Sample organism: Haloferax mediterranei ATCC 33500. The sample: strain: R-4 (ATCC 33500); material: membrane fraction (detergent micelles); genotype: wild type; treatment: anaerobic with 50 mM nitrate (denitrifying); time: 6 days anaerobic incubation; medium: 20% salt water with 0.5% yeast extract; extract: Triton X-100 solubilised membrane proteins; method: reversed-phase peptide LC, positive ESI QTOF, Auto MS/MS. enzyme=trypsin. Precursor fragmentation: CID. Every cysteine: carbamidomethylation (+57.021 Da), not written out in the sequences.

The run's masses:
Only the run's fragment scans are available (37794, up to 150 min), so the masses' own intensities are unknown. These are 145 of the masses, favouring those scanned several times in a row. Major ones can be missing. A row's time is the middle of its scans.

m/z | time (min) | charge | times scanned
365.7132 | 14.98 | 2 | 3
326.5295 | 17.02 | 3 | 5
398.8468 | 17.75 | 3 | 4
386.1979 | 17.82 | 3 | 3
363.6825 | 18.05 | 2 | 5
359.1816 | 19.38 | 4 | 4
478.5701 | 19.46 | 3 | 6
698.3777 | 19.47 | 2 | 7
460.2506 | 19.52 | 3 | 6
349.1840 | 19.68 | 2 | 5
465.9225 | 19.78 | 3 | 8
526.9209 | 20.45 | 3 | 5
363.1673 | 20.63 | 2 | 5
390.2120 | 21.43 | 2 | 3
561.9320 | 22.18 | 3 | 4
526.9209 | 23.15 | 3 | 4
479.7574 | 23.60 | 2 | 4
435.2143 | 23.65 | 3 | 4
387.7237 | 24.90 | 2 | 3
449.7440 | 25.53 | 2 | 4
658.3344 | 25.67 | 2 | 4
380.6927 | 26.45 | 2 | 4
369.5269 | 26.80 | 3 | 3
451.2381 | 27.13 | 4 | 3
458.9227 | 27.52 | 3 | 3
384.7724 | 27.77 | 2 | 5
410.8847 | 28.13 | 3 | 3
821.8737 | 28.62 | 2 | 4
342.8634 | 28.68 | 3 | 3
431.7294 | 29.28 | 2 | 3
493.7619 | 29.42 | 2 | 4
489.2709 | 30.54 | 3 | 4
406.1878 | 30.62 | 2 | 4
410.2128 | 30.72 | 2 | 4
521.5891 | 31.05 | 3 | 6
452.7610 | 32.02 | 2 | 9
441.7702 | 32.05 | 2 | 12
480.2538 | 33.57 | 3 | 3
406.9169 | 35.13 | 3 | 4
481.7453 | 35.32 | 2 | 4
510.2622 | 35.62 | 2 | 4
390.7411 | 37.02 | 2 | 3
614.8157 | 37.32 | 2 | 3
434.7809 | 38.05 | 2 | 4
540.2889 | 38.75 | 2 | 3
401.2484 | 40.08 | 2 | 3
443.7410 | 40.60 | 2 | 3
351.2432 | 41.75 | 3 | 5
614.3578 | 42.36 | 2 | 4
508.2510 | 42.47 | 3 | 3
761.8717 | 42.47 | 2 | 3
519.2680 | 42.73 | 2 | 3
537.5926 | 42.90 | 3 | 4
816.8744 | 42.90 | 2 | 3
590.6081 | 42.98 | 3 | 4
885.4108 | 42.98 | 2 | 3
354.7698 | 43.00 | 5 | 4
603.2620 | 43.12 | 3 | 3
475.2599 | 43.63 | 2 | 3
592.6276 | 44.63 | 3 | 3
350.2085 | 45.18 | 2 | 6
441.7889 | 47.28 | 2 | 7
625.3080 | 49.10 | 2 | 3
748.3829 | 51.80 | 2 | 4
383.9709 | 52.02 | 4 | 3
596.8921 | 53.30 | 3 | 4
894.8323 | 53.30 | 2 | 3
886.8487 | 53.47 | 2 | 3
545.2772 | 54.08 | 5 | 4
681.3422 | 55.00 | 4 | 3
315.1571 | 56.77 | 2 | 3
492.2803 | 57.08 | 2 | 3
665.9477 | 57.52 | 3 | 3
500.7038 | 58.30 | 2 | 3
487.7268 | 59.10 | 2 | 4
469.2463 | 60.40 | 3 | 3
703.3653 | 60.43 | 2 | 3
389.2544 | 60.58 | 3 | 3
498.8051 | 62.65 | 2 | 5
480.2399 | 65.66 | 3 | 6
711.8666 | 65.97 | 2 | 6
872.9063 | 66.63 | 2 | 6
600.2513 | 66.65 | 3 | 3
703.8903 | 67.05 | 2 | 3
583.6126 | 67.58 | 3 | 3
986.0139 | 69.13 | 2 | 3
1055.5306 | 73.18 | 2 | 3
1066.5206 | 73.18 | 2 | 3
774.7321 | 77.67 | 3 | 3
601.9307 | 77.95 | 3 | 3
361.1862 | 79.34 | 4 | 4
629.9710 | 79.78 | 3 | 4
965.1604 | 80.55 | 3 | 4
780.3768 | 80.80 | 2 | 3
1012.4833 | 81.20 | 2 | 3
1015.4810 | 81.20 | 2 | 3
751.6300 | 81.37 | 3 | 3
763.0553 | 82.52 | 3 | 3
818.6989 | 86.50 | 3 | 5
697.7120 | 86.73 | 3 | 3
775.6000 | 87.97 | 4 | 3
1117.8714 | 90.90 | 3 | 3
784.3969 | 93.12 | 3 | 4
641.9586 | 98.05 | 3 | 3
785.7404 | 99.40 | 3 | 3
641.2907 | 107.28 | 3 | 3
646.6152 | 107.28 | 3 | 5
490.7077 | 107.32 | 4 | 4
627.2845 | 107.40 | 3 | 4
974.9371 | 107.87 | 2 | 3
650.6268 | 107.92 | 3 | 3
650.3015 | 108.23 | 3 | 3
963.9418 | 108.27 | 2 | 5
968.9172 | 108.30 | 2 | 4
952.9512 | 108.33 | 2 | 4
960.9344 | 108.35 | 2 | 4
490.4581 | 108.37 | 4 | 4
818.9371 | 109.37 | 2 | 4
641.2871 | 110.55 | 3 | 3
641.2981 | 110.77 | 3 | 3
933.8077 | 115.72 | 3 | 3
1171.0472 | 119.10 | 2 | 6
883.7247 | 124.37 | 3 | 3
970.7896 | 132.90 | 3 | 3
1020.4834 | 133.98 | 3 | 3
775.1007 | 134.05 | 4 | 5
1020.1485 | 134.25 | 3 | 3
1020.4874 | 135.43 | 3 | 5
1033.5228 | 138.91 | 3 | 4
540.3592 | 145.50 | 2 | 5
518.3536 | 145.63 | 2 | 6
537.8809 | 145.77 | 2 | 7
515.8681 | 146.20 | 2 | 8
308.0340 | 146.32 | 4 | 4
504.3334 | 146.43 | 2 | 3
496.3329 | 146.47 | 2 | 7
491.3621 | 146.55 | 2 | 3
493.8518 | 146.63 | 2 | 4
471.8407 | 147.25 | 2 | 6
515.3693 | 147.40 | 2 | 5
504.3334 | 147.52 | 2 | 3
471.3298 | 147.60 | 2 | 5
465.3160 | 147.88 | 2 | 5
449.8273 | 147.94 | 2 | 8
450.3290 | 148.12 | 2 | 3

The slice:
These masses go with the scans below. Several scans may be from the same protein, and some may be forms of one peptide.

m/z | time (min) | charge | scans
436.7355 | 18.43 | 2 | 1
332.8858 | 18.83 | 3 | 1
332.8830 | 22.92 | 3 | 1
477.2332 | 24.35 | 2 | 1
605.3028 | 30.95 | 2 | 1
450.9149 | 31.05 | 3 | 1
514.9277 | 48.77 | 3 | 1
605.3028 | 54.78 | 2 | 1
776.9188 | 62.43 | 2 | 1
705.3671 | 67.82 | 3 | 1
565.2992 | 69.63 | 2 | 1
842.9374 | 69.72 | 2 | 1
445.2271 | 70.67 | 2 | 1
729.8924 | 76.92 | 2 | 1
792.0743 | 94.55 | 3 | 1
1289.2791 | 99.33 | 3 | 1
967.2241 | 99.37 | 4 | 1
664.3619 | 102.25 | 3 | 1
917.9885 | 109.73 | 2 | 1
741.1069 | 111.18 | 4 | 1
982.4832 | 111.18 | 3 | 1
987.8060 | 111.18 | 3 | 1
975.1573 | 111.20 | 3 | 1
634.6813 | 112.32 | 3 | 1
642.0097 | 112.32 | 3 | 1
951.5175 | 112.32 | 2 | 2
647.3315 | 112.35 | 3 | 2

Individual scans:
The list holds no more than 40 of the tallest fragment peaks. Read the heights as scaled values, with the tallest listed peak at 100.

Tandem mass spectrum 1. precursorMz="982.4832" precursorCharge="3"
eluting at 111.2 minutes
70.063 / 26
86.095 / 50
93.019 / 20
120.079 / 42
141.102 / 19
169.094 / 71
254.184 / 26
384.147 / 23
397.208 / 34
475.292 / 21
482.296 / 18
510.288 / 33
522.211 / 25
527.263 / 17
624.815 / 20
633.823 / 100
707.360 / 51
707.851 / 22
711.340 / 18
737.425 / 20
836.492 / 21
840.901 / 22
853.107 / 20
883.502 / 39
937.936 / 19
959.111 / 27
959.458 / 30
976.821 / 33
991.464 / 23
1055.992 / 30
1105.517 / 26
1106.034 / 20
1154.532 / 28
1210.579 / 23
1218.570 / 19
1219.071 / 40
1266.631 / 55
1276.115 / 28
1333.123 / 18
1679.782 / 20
Peptide call: APIDIQVVEGMDEIFPGNDPELQGALR + a sodium ion in place of a proton (+21.982 Da) (site open), probability 40%
Fragment assignments: y8 = 883.502 | y12 = 1266.631 | y12²⁺ = 633.823 | y13²⁺ +F = 707.360 | y21²⁺ = 1154.532 | y22²⁺ +Q = 1218.570 | b2 +AP = 169.094 | b4 +ID = 397.208 | b5 +I = 510.288 | b7 +QV = 737.425 | b8 +V = 836.492 | b15 = 1679.782 | y12-H2O²⁺ = 624.815 | a2 = 141.102 | a3 = 254.184 | a5 = 482.296 | precursor-NH3³⁺ = 976.821 | int. PGND = 384.147 | imm. P = 70.063 | imm. L/I = 86.095 | imm. F = 120.079 | y22²⁺ iso1 = 1219.071

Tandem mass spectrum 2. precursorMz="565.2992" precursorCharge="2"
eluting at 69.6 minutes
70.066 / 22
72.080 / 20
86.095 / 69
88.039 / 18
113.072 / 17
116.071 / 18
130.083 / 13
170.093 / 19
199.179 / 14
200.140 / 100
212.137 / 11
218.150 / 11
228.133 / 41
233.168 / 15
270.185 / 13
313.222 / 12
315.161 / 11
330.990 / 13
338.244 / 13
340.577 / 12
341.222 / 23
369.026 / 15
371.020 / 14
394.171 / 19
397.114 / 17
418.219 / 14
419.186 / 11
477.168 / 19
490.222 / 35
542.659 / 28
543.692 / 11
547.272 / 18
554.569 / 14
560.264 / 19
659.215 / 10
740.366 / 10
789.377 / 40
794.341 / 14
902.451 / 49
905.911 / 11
Peptide call: NLLADLAEDR, probability 90%
Fragment assignments: y3 +EDR = 419.186 | y4 +A = 490.222 | y7 +ADL = 789.377 | y8 +L = 902.451 | b2 +NL = 228.133 | b3 +L = 341.222 | a2 = 200.140 | a3 = 313.222 | imm. L/I = 86.095 | imm. D = 88.039

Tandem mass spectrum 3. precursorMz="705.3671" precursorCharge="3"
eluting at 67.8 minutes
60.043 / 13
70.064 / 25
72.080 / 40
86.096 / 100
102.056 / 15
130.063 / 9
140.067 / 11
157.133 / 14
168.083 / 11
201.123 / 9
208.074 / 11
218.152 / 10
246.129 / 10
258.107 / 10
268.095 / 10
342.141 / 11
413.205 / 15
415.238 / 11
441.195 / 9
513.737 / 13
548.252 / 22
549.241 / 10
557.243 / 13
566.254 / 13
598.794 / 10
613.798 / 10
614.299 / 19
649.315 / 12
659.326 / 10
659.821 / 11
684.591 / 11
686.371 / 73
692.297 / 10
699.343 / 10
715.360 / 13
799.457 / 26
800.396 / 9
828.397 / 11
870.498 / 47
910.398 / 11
Peptide call: CIRDPSVESSIAIPVDEVK, probability 90%
Fragment assignments: y6 = 686.371 | y7 +I = 799.457 | y8 +A = 870.498 | b7 = 828.397 | b10²⁺ +ESS = 566.254 | b9-H2O²⁺ = 513.737 | b10-H2O²⁺ = 557.243 | b11-H2O²⁺ = 613.798 | b11-NH3²⁺ = 614.299 | b12-H2O²⁺ = 649.315 | a2 = 246.129 | int. SI = 201.123 | int. PSVE = 413.205 | int. PVDE = 441.195 | imm. P = 70.064 | imm. V = 72.080 | imm. L/I = 86.096 | imm. E = 102.056

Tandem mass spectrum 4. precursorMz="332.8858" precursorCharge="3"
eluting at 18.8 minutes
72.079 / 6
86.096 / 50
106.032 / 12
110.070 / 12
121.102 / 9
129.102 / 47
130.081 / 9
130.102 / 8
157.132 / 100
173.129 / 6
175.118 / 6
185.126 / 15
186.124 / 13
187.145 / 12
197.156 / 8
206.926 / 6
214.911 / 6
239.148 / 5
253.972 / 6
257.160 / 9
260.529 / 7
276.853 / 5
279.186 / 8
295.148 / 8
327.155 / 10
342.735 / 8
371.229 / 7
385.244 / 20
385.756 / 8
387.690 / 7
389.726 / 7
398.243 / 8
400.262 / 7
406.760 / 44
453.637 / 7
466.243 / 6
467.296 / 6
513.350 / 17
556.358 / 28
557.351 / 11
Peptide call: AIAGKPLK[Carbamyl]R, probability 70%; AIAGK[Carbamyl]PLKR, probability 15%
These differ only in where the modification sits.
Fragment assignments for the first candidate: y1 +R = 175.118 | y4 +PLK[Carbamyl] = 556.358 | y5²⁺ +K = 342.735 | y7²⁺ +AG = 406.760 | b2 +AI = 185.126 | y7-NH3²⁺ = 398.243 | a2 = 157.132 | int. GK = 186.124 | int. AGK = 257.160 | imm. L/I = 86.096

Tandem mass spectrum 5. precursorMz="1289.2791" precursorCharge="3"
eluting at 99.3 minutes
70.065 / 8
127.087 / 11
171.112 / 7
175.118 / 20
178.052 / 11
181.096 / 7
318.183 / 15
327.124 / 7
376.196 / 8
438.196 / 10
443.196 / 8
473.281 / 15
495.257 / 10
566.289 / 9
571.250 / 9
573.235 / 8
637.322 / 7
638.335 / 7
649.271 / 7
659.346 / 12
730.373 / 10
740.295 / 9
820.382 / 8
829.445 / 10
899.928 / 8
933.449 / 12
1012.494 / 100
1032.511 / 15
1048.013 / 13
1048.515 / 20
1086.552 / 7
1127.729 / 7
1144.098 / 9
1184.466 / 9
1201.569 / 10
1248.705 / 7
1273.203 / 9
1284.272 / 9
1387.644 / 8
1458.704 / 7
Peptide call: VFAVGDCALVEQGPDNVAPPTAQAAWDAADVAGENIAR, probability 90%
Fragment assignments: y1 +R = 175.118 | y4 +NIA = 473.281 | y6 +GE = 659.346 | y7 +A = 730.373 | y8 +V = 829.445 | y11 +AAD = 1086.552 | y12 +D = 1201.569 | y13 +W = 1387.644 | y14 +A = 1458.704 | y20²⁺ = 1012.494 | y21²⁺ +A = 1048.013 | b3 +VFA = 318.183 | b8 = 820.382 | b9 +L = 933.449 | b10 +V = 1032.511 | int. AV = 171.112 | int. PPTAQ = 495.257 | int. PPTAQA = 566.289 | imm. P = 70.065 | y21²⁺ iso1 = 1048.515

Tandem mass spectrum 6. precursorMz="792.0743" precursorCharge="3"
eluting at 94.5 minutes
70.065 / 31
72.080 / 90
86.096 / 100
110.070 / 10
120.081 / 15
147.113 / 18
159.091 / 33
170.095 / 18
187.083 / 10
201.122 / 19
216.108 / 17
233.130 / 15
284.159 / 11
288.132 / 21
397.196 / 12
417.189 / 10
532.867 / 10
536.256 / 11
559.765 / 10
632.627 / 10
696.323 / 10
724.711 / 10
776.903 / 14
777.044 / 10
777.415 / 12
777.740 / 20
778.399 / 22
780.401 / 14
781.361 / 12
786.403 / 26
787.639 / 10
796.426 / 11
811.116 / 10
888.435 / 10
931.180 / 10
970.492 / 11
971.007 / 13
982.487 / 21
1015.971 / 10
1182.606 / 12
Peptide call: WTFTDK[Carbamyl]GTVISIGEDAVAHGVK, probability 35%
Fragment assignments: y1 +K = 147.113 | y8 = 796.426 | y10 +GE = 982.487 | y12 +SI = 1182.606 | y16²⁺ = 776.903 | y19²⁺ +TDK[Carbamyl] = 970.492 | b2 +WT = 288.132 | b4 +FT = 536.256 | b3-H2O = 417.189 | precursor-NH3³⁺ = 786.403 | int. TV = 201.122 | imm. V = 72.080 | imm. L/I = 86.096 | imm. H = 110.070 | imm. F = 120.081 | imm. W = 159.091

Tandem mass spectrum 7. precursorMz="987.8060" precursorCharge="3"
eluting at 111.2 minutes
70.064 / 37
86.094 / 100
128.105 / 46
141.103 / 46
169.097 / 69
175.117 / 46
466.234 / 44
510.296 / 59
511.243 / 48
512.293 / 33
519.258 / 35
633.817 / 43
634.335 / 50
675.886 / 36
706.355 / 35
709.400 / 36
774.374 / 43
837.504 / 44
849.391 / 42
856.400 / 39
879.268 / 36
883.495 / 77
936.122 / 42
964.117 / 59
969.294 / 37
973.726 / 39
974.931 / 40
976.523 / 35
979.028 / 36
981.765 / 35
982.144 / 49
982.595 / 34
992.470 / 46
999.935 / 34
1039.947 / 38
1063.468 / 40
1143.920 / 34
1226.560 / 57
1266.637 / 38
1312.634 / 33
Peptide call: APIDIQVVEGMDEIFPGNDPELQGALR and a calcium ion in place of two protons (+37.947 Da), position not fixed by the fragments, probability 40%
Fragment assignments: y1 +R = 175.117 | y8 = 883.495 | y12 = 1266.637 | y12²⁺ = 633.817 | y19²⁺ = 1063.468 | y22²⁺ +QVV = 1226.560 | y26³⁺ = 964.117 | b2 +AP = 169.097 | b5 +IDI = 510.296 | a2 = 141.103 | precursor-NH3³⁺ = 982.144 | imm. P = 70.064 | imm. L/I = 86.094

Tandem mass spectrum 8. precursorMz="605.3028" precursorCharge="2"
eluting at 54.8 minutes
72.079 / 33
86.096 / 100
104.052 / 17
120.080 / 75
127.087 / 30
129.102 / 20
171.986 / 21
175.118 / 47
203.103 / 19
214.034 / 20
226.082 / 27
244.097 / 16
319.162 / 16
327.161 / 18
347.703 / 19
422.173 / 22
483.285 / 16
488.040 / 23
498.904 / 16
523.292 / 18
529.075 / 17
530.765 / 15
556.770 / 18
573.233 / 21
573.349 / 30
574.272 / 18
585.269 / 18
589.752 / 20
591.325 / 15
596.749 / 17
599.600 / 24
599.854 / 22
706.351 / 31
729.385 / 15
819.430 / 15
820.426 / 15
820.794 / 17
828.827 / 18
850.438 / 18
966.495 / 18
Peptide call: NEFIDPGYVR, probability 99%
Fragment assignments: y1 +R = 175.118 | y5 = 591.325 | y6 +D = 706.351 | y7 +I = 819.430 | y8 +F = 966.495 | b2 +NE = 244.097 | b2-H2O = 226.082 | imm. V = 72.079 | imm. L/I = 86.096 | imm. F = 120.080 | y7 iso1 = 820.426

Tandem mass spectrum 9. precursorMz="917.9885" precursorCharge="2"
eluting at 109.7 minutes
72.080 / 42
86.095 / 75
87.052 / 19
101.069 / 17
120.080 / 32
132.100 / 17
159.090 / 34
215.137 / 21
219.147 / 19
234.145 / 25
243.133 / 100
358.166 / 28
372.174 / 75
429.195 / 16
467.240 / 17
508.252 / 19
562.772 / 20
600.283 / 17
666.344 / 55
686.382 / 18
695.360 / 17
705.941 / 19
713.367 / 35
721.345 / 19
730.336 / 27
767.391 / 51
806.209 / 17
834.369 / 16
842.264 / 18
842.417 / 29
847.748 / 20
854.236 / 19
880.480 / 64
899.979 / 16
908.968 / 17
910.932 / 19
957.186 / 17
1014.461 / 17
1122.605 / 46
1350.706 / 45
Peptide call: LEELDIEILTGDFISK, probability 99%
Fragment assignments: y2 +SK = 234.145 | y6 = 666.344 | y7 +T = 767.391 | y8 +L = 880.480 | y10 +EI = 1122.605 | y12 +DI = 1350.706 | b2 +LE = 243.133 | b3 +E = 372.174 | b5 +LD = 600.283 | b6 +I = 713.367 | b7 +E = 842.417 | b6-H2O = 695.360 | a2 = 215.137 | precursor-H2O²⁺ = 908.968 | imm. L/I = 86.095 | imm. F = 120.080

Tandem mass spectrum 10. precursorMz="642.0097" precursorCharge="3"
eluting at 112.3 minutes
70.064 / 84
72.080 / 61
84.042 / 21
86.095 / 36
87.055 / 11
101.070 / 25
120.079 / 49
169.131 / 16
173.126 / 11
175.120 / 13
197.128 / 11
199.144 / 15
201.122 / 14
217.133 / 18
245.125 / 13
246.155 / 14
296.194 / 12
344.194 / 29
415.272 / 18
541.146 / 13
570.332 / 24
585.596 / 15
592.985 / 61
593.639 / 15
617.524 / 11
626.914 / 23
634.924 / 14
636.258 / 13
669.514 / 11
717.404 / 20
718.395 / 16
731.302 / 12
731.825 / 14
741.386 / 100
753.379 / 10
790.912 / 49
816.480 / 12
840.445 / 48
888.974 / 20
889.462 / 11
Peptide call: FPVVGEFPVNVFGGPLAR with a sodium ion in place of a proton (+21.982 Da); the site is not settled, probability 90%
Fragment assignments: y1 +R = 175.120 | y2 +A = 246.155 | y6 = 570.332 | y7 +F = 717.404 | y8 +V = 816.480 | y14²⁺ = 741.386 | y15²⁺ +V = 790.912 | y16²⁺ +V = 840.445 | y17²⁺ +P = 888.974 | y17³⁺ = 592.985 | b2 +FP = 245.125 | b3 +V = 344.194 | a2 = 217.133 | int. PV-CO = 169.131 | int. PV = 197.128 | int. VV = 199.144 | int. PVV = 296.194 | imm. P = 70.064 | imm. V = 72.080 | imm. L/I = 86.095 | imm. N = 87.055 | imm. F = 120.079

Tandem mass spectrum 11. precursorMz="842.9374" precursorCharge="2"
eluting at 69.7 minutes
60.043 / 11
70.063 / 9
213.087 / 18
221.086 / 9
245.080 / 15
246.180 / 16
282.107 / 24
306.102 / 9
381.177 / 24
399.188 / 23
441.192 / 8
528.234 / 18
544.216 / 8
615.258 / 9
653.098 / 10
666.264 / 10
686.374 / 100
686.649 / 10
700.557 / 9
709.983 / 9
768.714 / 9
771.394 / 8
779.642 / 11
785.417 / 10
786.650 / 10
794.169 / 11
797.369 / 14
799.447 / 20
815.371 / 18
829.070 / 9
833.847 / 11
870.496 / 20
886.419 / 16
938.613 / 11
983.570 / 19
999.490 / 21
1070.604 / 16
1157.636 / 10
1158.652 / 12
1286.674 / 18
Against scan 3, this peptide measures about 429.22 Da lighter. The peaks in common include scan 3's y6, y7 and y8. Moved by the same mass: scan 3's b7 to 399.188 (b4 here).
Peptide call: DPSVESSIAIPVDEVK, probability 99%
Fragment assignments: y2 +VK = 246.180 | y6 = 686.374 | y7 +I = 799.447 | y8 +A = 870.496 | y9 +I = 983.570 | y10 +S = 1070.604 | y11 +S = 1157.636 | y12 +E = 1286.674 | y15²⁺ +PSV = 785.417 | b2 +DP = 213.087 | b4 +SV = 399.188 | b5 +E = 528.234 | b6 +S = 615.258 | b8 +SI = 815.371 | b9 +A = 886.419 | b10 +I = 999.490 | b3-H2O = 282.107 | b4-H2O = 381.177 | b8-H2O = 797.369 | imm. S = 60.043 | imm. P = 70.063

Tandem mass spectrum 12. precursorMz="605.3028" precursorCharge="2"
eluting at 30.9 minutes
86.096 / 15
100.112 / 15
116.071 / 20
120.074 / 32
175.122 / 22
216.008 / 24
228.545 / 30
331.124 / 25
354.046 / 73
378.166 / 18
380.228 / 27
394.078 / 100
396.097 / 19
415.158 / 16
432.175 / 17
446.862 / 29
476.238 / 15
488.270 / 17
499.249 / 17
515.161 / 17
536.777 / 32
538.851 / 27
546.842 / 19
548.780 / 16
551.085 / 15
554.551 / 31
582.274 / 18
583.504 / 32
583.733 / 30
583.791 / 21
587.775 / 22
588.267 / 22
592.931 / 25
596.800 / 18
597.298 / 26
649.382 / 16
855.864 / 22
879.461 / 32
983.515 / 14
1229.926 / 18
Peptide call: SNETEFVK[Carbamyl]GR, probability 25%
Fragment assignments: y1 +R = 175.122 | y5 = 649.382 | y7 +TE = 879.461 | b3 +SNE = 331.124 | b4 +T = 432.175

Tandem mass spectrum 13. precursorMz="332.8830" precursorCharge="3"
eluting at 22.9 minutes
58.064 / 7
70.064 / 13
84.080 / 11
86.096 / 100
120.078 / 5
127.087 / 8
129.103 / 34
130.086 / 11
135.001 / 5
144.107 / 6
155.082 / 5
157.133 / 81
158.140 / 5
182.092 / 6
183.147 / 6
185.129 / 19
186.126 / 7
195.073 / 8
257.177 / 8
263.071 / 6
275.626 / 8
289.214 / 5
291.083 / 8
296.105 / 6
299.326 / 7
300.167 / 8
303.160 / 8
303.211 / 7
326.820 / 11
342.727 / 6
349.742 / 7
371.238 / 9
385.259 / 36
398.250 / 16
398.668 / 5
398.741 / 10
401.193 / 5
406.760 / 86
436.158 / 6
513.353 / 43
Peptide call: AIAGK[Carbamyl]PLKR, probability 90%
Fragment assignments: y2 +KR = 303.211 | y4 +PL = 513.353 | y4²⁺ = 257.177 | y5²⁺ +K[Carbamyl] = 342.727 | y6²⁺ +G = 371.238 | y7²⁺ +A = 406.760 | b2 +AI = 185.129 | y7-NH3²⁺ = 398.250 | a2 = 157.133 | int. AGK[Carbamyl] = 300.167 | imm. P = 70.064 | imm. K-NH3 = 84.080 | imm. L/I = 86.096

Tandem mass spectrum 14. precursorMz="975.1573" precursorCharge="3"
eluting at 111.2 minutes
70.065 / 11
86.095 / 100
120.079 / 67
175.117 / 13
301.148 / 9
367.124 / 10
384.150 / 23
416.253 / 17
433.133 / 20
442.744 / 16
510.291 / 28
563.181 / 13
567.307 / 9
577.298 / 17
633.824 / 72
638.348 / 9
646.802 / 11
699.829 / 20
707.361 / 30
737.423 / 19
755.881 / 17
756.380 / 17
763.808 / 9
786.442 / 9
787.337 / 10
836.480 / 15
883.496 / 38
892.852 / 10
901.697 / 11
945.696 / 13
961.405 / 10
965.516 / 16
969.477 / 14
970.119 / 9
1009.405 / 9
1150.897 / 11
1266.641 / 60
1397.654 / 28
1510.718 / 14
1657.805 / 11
Peptide call: APIDIQVVEGMDEIFPGNDPELQGALR, probability 90%
Fragment assignments: y1 +R = 175.117 | y4 +GAL = 416.253 | y7 +ELQ = 786.442 | y8 +P = 883.496 | y12 = 1266.641 | y12²⁺ = 633.824 | y13²⁺ +F = 707.361 | b5 = 510.291 | b6 +Q = 638.348 | b7 +V = 737.423 | b8 +V = 836.480 | b9 +E = 965.516 | b13 = 1397.654 | b14 +I = 1510.718 | b15 +F = 1657.805 | precursor-NH3³⁺ = 969.477 | int. PGND = 384.150 | int. EGMD = 433.133 | int. PIDIQ = 567.307 | imm. P = 70.065 | imm. L/I = 86.095 | imm. F = 120.079

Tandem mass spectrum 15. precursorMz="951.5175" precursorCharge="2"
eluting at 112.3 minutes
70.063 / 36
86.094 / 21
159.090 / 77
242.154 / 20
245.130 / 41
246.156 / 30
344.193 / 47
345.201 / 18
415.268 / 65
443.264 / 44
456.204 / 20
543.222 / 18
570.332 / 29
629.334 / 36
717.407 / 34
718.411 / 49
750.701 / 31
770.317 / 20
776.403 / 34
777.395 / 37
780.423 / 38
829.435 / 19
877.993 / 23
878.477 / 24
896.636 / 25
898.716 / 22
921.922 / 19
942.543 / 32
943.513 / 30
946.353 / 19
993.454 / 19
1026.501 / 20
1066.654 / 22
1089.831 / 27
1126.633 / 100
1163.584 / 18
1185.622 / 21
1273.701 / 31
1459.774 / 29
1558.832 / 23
Relative to scan 10, the neutral mass is about 21.99 Da lighter. The peaks in common include that scan's b2, b3, y2, y6 and y7. Moved by the same mass, divided by the ion's charge: that scan's y17²⁺ to 877.993.
Peptide call: FPVVGEFPVNVFGGPLAR, probability 99%
Fragment assignments: y2 +AR = 246.156 | y6 = 570.332 | y7 +F = 717.407 | y11 = 1126.633 | y12 +F = 1273.701 | y14 +GE = 1459.774 | y15 +V = 1558.832 | y17²⁺ +PV = 877.993 | b2 +FP = 245.130 | b3 +V = 344.193 | b4 +V = 443.264 | b6 +GE = 629.334 | b7 +F = 776.403 | b11 = 1185.622 | a4 = 415.268 | imm. P = 70.063 | imm. L/I = 86.094

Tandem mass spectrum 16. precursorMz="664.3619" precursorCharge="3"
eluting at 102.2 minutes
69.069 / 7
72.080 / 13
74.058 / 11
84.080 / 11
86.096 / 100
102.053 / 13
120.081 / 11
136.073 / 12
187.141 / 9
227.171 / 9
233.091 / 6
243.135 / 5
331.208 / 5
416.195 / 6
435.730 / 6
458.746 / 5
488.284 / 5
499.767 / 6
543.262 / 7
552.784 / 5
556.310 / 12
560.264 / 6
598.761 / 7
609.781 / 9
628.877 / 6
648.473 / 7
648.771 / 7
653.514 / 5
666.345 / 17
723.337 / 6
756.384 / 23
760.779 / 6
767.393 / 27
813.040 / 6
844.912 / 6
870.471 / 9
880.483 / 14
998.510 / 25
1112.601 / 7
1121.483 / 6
Relative to scan 9, the neutral mass is about 156.10 Da heavier. Shared peaks include that scan's y6, y7 and y8. Shifted by that mass: that scan's b5 to 756.384 (b6 here), b7 to 998.510 (b8 here).
Peptide call: RLEELDIEILTGDFISK, probability 90%
Fragment assignments: y6 = 666.345 | y7 +T = 767.393 | y8 +L = 880.483 | b6 = 756.384 | b8 +IE = 998.510 | b8²⁺ = 499.767 | b9²⁺ +I = 556.310 | y9-H2O²⁺ = 488.284 | b15-H2O²⁺ = 870.471 | int. LE = 243.135 | imm. K-NH3 = 84.080 | imm. L/I = 86.096 | imm. F = 120.081

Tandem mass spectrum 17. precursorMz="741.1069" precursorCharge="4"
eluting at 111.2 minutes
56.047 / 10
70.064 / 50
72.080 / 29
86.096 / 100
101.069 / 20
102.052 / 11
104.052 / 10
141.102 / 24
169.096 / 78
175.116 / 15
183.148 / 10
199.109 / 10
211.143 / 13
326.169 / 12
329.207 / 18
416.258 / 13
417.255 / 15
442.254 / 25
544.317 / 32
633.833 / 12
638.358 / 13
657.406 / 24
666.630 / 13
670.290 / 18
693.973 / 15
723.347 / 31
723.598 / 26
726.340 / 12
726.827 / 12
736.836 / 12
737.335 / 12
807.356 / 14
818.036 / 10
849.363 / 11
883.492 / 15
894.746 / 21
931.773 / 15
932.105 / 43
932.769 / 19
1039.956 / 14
Peptide call: APIDIQVVEGMDEIFPGNDPELQGALR, carrying a calcium ion in place of two protons (+37.947 Da) at an undetermined site, probability 40%
Fragment assignments: y1 +R = 175.116 | y4 +GAL = 416.258 | y5 +Q = 544.317 | y6 +L = 657.406 | y6²⁺ = 329.207 | y8 +PE = 883.492 | y8²⁺ = 442.254 | y12²⁺ = 633.833 | y26⁴⁺ = 723.347 | b2 +AP = 169.096 | b6 = 638.358 | a2 = 141.102 | precursor-NH3⁴⁺ = 736.836 | int. PI-CO = 183.148 | int. PI = 211.143 | int. PID = 326.169 | imm. P = 70.064 | imm. V = 72.080 | imm. L/I = 86.096 | imm. Q = 101.069 | imm. M = 104.052 | y26⁴⁺ iso1 = 723.598

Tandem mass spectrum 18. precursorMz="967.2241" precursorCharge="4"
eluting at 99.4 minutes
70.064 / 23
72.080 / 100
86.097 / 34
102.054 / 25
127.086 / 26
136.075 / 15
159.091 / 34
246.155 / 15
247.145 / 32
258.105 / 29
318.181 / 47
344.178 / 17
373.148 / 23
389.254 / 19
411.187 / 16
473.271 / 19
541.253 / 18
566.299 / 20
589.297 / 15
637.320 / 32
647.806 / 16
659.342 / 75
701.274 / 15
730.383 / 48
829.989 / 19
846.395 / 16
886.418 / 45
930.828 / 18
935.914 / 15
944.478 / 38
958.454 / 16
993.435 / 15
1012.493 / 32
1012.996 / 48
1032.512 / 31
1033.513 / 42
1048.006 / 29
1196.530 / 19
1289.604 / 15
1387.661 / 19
Same neutral mass as scan 5, in a different charge state and at about the same time. The peaks in common include that scan's b3, b10, y6, y7, y13, y20²⁺ and y21²⁺.
Peptide call: VFAVGDCALVEQGPDNVAPPTAQAAWDAADVAGENIAR, probability 90%
Fragment assignments: y2 +AR = 246.155 | y6 = 659.342 | y7 +A = 730.383 | y9 +DV = 944.478 | y13 = 1387.661 | y20²⁺ = 1012.493 | y21²⁺ +A = 1048.006 | b2 +VF = 247.145 | b3 +A = 318.181 | b6 +VGD = 589.297 | b10 = 1032.512 | b12 +EQ = 1289.604 | int. AWD = 373.148 | imm. P = 70.064 | imm. V = 72.080 | imm. L/I = 86.097 | imm. E = 102.054 | imm. W = 159.091 | y20²⁺ iso1 = 1012.996

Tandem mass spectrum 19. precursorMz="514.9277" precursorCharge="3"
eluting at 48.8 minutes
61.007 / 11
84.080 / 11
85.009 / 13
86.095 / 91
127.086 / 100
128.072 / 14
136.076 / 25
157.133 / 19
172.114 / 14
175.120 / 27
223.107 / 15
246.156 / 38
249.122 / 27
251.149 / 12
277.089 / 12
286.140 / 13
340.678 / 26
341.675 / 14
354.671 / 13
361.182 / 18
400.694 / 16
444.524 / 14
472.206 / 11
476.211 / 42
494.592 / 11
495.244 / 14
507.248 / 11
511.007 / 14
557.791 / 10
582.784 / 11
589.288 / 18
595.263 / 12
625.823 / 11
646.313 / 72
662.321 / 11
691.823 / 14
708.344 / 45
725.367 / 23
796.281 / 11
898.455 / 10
Peptide call: EFAHQLK[Carbamyl]GLDDAR, probability 90%
Fragment assignments: y1 +R = 175.120 | y2 +A = 246.156 | y3 +D = 361.182 | y4 +D = 476.211 | y5 +L = 589.288 | y6 +G = 646.313 | y5-H2O²⁺ = 286.140 | y7-NH3²⁺ = 400.694 | b5-H2O = 595.263 | b6-H2O = 708.344 | b6-H2O²⁺ = 354.671 | b10-H2O²⁺ = 582.784 | a2 = 249.122 | imm. L/I = 86.095

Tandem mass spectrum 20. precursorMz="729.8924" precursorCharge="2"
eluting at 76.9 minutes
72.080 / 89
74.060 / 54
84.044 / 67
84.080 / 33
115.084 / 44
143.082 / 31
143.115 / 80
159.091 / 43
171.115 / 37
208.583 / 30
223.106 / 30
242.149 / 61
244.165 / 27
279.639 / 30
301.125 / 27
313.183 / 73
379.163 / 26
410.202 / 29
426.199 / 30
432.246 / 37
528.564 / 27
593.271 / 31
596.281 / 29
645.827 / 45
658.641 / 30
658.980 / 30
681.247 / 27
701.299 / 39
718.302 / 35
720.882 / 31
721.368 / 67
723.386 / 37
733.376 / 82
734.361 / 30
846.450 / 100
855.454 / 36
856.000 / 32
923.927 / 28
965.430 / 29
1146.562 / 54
Peptide call: GIAANWISDVTSPK, probability 90%
Fragment assignments: y2 +PK = 244.165 | y4 +TS = 432.246 | y7 +SDV = 733.376 | y8 +I = 846.450 | y10 +NW = 1146.562 | b2 +GI = 171.115 | b3 +A = 242.149 | b4 +A = 313.183 | b5-NH3 = 410.202 | b6-NH3 = 596.281 | precursor-H2O²⁺ = 720.882 | precursor-NH3²⁺ = 721.368 | int. AA = 143.082 | imm. V = 72.080 | imm. T = 74.060 | imm. K-NH3 = 84.080 | imm. W = 159.091

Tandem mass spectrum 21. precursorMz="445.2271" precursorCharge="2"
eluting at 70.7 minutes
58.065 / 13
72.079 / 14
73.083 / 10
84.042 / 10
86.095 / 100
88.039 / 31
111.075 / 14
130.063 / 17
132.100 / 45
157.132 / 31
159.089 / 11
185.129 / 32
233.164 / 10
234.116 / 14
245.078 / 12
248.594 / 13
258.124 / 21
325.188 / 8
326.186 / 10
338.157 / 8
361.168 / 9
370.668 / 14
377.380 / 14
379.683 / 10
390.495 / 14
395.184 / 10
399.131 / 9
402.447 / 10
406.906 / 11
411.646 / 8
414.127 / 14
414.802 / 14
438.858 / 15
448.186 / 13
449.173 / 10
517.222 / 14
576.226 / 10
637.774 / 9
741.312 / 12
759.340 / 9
Peptide call: ALSAWNDL, probability 90%
Fragment assignments: y1 +L = 132.100 | y3 +ND = 361.168 | b2 +AL = 185.129 | b4-H2O = 325.188 | b7-NH3 = 741.312 | a2 = 157.132 | imm. L/I = 86.095 | imm. D = 88.039 | imm. W = 159.089

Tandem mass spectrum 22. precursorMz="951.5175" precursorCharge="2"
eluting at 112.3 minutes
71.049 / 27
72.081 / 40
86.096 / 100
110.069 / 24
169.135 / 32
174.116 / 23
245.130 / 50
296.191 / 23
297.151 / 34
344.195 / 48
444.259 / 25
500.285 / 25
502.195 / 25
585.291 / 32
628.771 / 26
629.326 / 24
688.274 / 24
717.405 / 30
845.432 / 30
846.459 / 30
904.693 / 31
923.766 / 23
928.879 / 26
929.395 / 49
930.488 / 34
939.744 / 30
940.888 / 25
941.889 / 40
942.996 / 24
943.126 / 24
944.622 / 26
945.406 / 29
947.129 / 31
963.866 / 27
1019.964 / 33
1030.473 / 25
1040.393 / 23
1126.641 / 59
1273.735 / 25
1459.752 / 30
Same precursor as scan 15 and at about the same time. The peaks in common include that scan's b2, b3, b6, y7, y11 and y14.
Peptide call: FPVVGEFPVNVFGGPLAR, probability 90%
Fragment assignments: y7 = 717.405 | y11 = 1126.641 | y14 +GEF = 1459.752 | b2 +FP = 245.130 | b3 +V = 344.195 | b5 +VG = 500.285 | b6 +E = 629.326 | precursor-NH3²⁺ = 942.996 | imm. V = 72.081 | imm. L/I = 86.096

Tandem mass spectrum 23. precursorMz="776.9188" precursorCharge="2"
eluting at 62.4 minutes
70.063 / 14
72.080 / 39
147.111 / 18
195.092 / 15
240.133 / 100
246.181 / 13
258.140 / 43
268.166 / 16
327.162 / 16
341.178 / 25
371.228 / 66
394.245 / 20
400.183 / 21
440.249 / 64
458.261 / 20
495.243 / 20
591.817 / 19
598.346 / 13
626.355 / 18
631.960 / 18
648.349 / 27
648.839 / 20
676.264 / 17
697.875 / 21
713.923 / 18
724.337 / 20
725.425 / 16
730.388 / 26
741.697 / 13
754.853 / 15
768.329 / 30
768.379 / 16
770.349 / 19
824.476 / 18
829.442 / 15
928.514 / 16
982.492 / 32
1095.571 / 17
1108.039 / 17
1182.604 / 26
Peptide call: GTVISIGEDAVAHGVK, probability 90%
Fragment assignments: y1 +K = 147.111 | y2 +V = 246.181 | y10 = 982.492 | y11 +I = 1095.571 | y12 +S = 1182.604 | y12²⁺ = 591.817 | y13²⁺ +I = 648.349 | y14²⁺ +V = 697.875 | b3 +GTV = 258.140 | b4 +I = 371.228 | b5 +S = 458.261 | b3-H2O = 240.133 | b5-H2O = 440.249 | imm. V = 72.080

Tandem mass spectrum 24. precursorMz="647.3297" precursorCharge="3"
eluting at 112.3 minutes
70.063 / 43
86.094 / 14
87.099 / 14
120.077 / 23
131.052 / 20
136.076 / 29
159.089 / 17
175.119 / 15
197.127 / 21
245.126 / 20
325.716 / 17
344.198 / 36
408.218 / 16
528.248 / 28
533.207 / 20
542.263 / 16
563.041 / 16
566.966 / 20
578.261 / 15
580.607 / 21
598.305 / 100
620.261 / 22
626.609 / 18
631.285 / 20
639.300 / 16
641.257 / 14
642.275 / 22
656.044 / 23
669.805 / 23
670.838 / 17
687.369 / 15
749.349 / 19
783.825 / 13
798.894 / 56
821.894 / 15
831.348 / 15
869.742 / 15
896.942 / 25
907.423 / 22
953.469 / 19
Peptide call: unassigned

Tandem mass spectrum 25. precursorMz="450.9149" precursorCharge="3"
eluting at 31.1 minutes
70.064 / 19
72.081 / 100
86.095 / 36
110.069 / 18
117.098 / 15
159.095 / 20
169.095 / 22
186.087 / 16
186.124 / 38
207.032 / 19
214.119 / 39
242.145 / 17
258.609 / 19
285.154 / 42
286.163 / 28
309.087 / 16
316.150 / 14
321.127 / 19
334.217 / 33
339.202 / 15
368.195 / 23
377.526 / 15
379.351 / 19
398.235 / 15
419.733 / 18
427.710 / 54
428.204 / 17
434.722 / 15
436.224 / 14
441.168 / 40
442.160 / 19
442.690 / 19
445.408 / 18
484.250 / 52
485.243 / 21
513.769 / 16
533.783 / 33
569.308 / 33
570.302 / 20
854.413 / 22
Peptide call: VNAVLPGAHETSR, probability 90%
Fragment assignments: y8 = 854.413 | y8²⁺ = 427.710 | y9²⁺ +L = 484.250 | y10²⁺ +V = 533.783 | y11²⁺ +A = 569.308 | b2 +VN = 214.119 | b3 +A = 285.154 | a2 = 186.124 | int. NA = 186.087 | int. LPGA = 339.202 | imm. P = 70.064 | imm. V = 72.081 | imm. L/I = 86.095 | imm. H = 110.069

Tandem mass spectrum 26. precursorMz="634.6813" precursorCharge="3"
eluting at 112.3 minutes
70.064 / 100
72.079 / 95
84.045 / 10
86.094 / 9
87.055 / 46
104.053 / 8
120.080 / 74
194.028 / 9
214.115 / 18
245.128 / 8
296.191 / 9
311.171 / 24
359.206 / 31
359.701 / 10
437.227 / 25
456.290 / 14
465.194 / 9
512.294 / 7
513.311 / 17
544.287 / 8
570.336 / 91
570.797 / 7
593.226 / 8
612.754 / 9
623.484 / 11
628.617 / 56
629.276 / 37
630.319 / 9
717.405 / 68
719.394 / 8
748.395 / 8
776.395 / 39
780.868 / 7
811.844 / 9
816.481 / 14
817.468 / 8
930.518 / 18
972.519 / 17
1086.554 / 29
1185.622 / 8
The same neutral mass as scan 15, at another charge and at about the same time. The peaks in common include scan 15's b2, b7, b11, y6 and y7.
Peptide call: FPVVGEFPVNVFGGPLAR, probability 90%
Fragment assignments: y4 = 456.290 | y5 +G = 513.311 | y6 +G = 570.336 | y7 +F = 717.405 | y7²⁺ = 359.206 | y8 +V = 816.481 | y9 +N = 930.518 | b2 +FP = 245.128 | b7 = 776.395 | b9 +PV = 972.519 | b10 +N = 1086.554 | b11 +V = 1185.622 | int. PVN = 311.171 | imm. P = 70.064 | imm. V = 72.079 | imm. E-H2O = 84.045 | imm. L/I = 86.094 | imm. N = 87.055 | imm. F = 120.080

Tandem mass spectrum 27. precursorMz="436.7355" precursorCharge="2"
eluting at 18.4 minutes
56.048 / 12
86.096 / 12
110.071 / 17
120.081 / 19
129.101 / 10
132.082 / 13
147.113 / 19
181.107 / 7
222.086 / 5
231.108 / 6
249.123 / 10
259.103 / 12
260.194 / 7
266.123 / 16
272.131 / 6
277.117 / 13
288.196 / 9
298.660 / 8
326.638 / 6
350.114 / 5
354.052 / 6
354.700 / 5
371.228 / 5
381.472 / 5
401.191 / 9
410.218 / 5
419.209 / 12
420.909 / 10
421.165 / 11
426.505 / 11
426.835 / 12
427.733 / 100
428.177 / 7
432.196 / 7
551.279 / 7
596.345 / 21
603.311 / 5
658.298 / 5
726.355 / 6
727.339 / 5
Peptide call: EFAHQLK, probability 65%
Fragment assignments: y1 +K = 147.113 | y2 +L = 260.194 | y5 +AHQ = 596.345 | b2 +EF = 277.117 | b6 = 726.355 | y1-H2O = 129.101 | y3-NH3 = 371.228 | b2-H2O = 259.103 | a2 = 249.123 | precursor-H2O²⁺ = 427.733 | int. HQ = 266.123 | imm. L/I = 86.096 | imm. H = 110.071 | imm. F = 120.081

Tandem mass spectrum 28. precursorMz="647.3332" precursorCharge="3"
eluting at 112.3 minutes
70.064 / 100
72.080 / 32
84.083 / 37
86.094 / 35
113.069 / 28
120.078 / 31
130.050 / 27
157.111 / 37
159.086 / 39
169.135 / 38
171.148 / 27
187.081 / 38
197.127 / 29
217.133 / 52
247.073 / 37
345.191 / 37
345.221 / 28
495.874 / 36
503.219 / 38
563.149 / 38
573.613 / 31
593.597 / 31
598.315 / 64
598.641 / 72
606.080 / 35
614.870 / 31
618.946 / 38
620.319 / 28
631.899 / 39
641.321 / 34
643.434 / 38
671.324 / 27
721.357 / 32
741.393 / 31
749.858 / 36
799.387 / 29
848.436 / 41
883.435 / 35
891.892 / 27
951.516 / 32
Peptide call: FPVVGEFPVNVFGGPLAR, carrying a potassium ion in place of a proton (+37.956 Da) at an undetermined site, probability 40%
Fragment assignments: y16²⁺ = 848.436 | a2 = 217.133 | precursor-H2O³⁺ = 641.321 | imm. P = 70.064 | imm. V = 72.080 | imm. L/I = 86.094 | imm. F = 120.078

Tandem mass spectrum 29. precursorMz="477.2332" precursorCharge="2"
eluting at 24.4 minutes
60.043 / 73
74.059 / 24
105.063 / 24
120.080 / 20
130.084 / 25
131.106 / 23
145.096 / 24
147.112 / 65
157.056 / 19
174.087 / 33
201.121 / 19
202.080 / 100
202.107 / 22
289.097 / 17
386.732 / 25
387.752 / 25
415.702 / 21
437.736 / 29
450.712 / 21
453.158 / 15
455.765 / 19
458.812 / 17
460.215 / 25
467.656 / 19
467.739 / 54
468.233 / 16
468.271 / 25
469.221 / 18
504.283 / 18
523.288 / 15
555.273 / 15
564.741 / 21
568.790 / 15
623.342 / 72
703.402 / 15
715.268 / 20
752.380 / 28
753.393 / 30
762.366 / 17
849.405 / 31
Peptide call: SNETEFVK, probability 90%
Fragment assignments: y1 +K = 147.112 | y5 = 623.342 | y6 +E = 752.380 | b2 +SN = 202.080 | y1-NH3 = 130.084 | y4-H2O = 504.283 | y7-NH3 = 849.405 | a2 = 174.087 | precursor-H2O²⁺ = 468.233 | imm. S = 60.043 | imm. T = 74.059 | imm. F = 120.080

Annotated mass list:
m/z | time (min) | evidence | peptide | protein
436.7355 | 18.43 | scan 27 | EFAHQLK (uncertain) | ndh, if the peptide is right
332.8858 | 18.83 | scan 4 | AIAGKPLK[Carbamyl]R (uncertain) | ndh, if the peptide is right
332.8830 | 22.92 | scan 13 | AIAGK[Carbamyl]PLKR | ndh
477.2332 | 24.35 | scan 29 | SNETEFVK | ndh
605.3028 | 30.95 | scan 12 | SNETEFVK[Carbamyl]GR (only a guess) | ndh, if the peptide is right
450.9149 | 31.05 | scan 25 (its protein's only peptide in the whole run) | VNAVLPGAHETSR | ywfD2 (rests on one peptide)
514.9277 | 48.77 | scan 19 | EFAHQLK[Carbamyl]GLDDAR | ndh
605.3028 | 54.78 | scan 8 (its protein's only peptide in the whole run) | NEFIDPGYVR | DUF7979 domain-containing protein (I3R2N9) (rests on one peptide)
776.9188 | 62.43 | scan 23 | GTVISIGEDAVAHGVK | ndh
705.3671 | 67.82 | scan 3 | CIRDPSVESSIAIPVDEVK | ndh
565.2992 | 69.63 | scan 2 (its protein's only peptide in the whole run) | NLLADLAEDR | ccmA (rests on one peptide)
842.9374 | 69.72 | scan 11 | DPSVESSIAIPVDEVK | ndh
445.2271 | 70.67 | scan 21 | ALSAWNDL | ndh
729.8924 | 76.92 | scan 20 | GIAANWISDVTSPK | ndh
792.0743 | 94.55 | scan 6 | WTFTDK[Carbamyl]GTVISIGEDAVAHGVK (only a guess) | ndh, if the peptide is right
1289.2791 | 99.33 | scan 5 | VFAVGDCALVEQGPDNVAPPTAQAAWDAADVAGENIAR | ndh
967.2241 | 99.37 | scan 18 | VFAVGDCALVEQGPDNVAPPTAQAAWDAADVAGENIAR | ndh
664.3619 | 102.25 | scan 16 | RLEELDIEILTGDFISK | ndh
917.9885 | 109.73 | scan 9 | LEELDIEILTGDFISK | ndh
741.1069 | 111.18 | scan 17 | APIDIQVVEGMDEIFPGNDPELQGALR, carrying a calcium ion in place of two protons (+37.947 Da) at an undetermined site (only a guess) | ndh, if the peptide is right
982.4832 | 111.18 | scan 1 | APIDIQVVEGMDEIFPGNDPELQGALR with a sodium ion in place of a proton (+21.982 Da) (unlocalised) (only a guess) | ndh, if the peptide is right
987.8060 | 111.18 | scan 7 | APIDIQVVEGMDEIFPGNDPELQGALR + a calcium ion in place of two protons (+37.947 Da) (site open) (only a guess) | ndh, if the peptide is right
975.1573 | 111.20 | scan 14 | APIDIQVVEGMDEIFPGNDPELQGALR | ndh
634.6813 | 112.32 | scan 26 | FPVVGEFPVNVFGGPLAR | ndh
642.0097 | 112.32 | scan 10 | FPVVGEFPVNVFGGPLAR with a sodium ion in place of a proton (+21.982 Da); the site is not settled | ndh
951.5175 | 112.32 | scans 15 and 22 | FPVVGEFPVNVFGGPLAR | ndh
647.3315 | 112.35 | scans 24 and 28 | FPVVGEFPVNVFGGPLAR with a potassium ion in place of a proton (+37.956 Da) (unlocalised) (only a guess) | ndh, if the peptide is right

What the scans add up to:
- Scans 3, 5, 9, 10, 11, 13, 14, 15, 16, 18, 19, 20, 21, 22, 23, 26 and 29: 13 peptides of NAD(P)/FAD-dependent oxidoreductase (ndh, I3R533). These scans cover residues 49-75, 119-131, 177-203, 205-221, 284-330, 337-370, 375-388 and 390-397 of its 397 residues. Scans 1, 4, 6, 7, 12, 17, 27 and 28 may belong here too.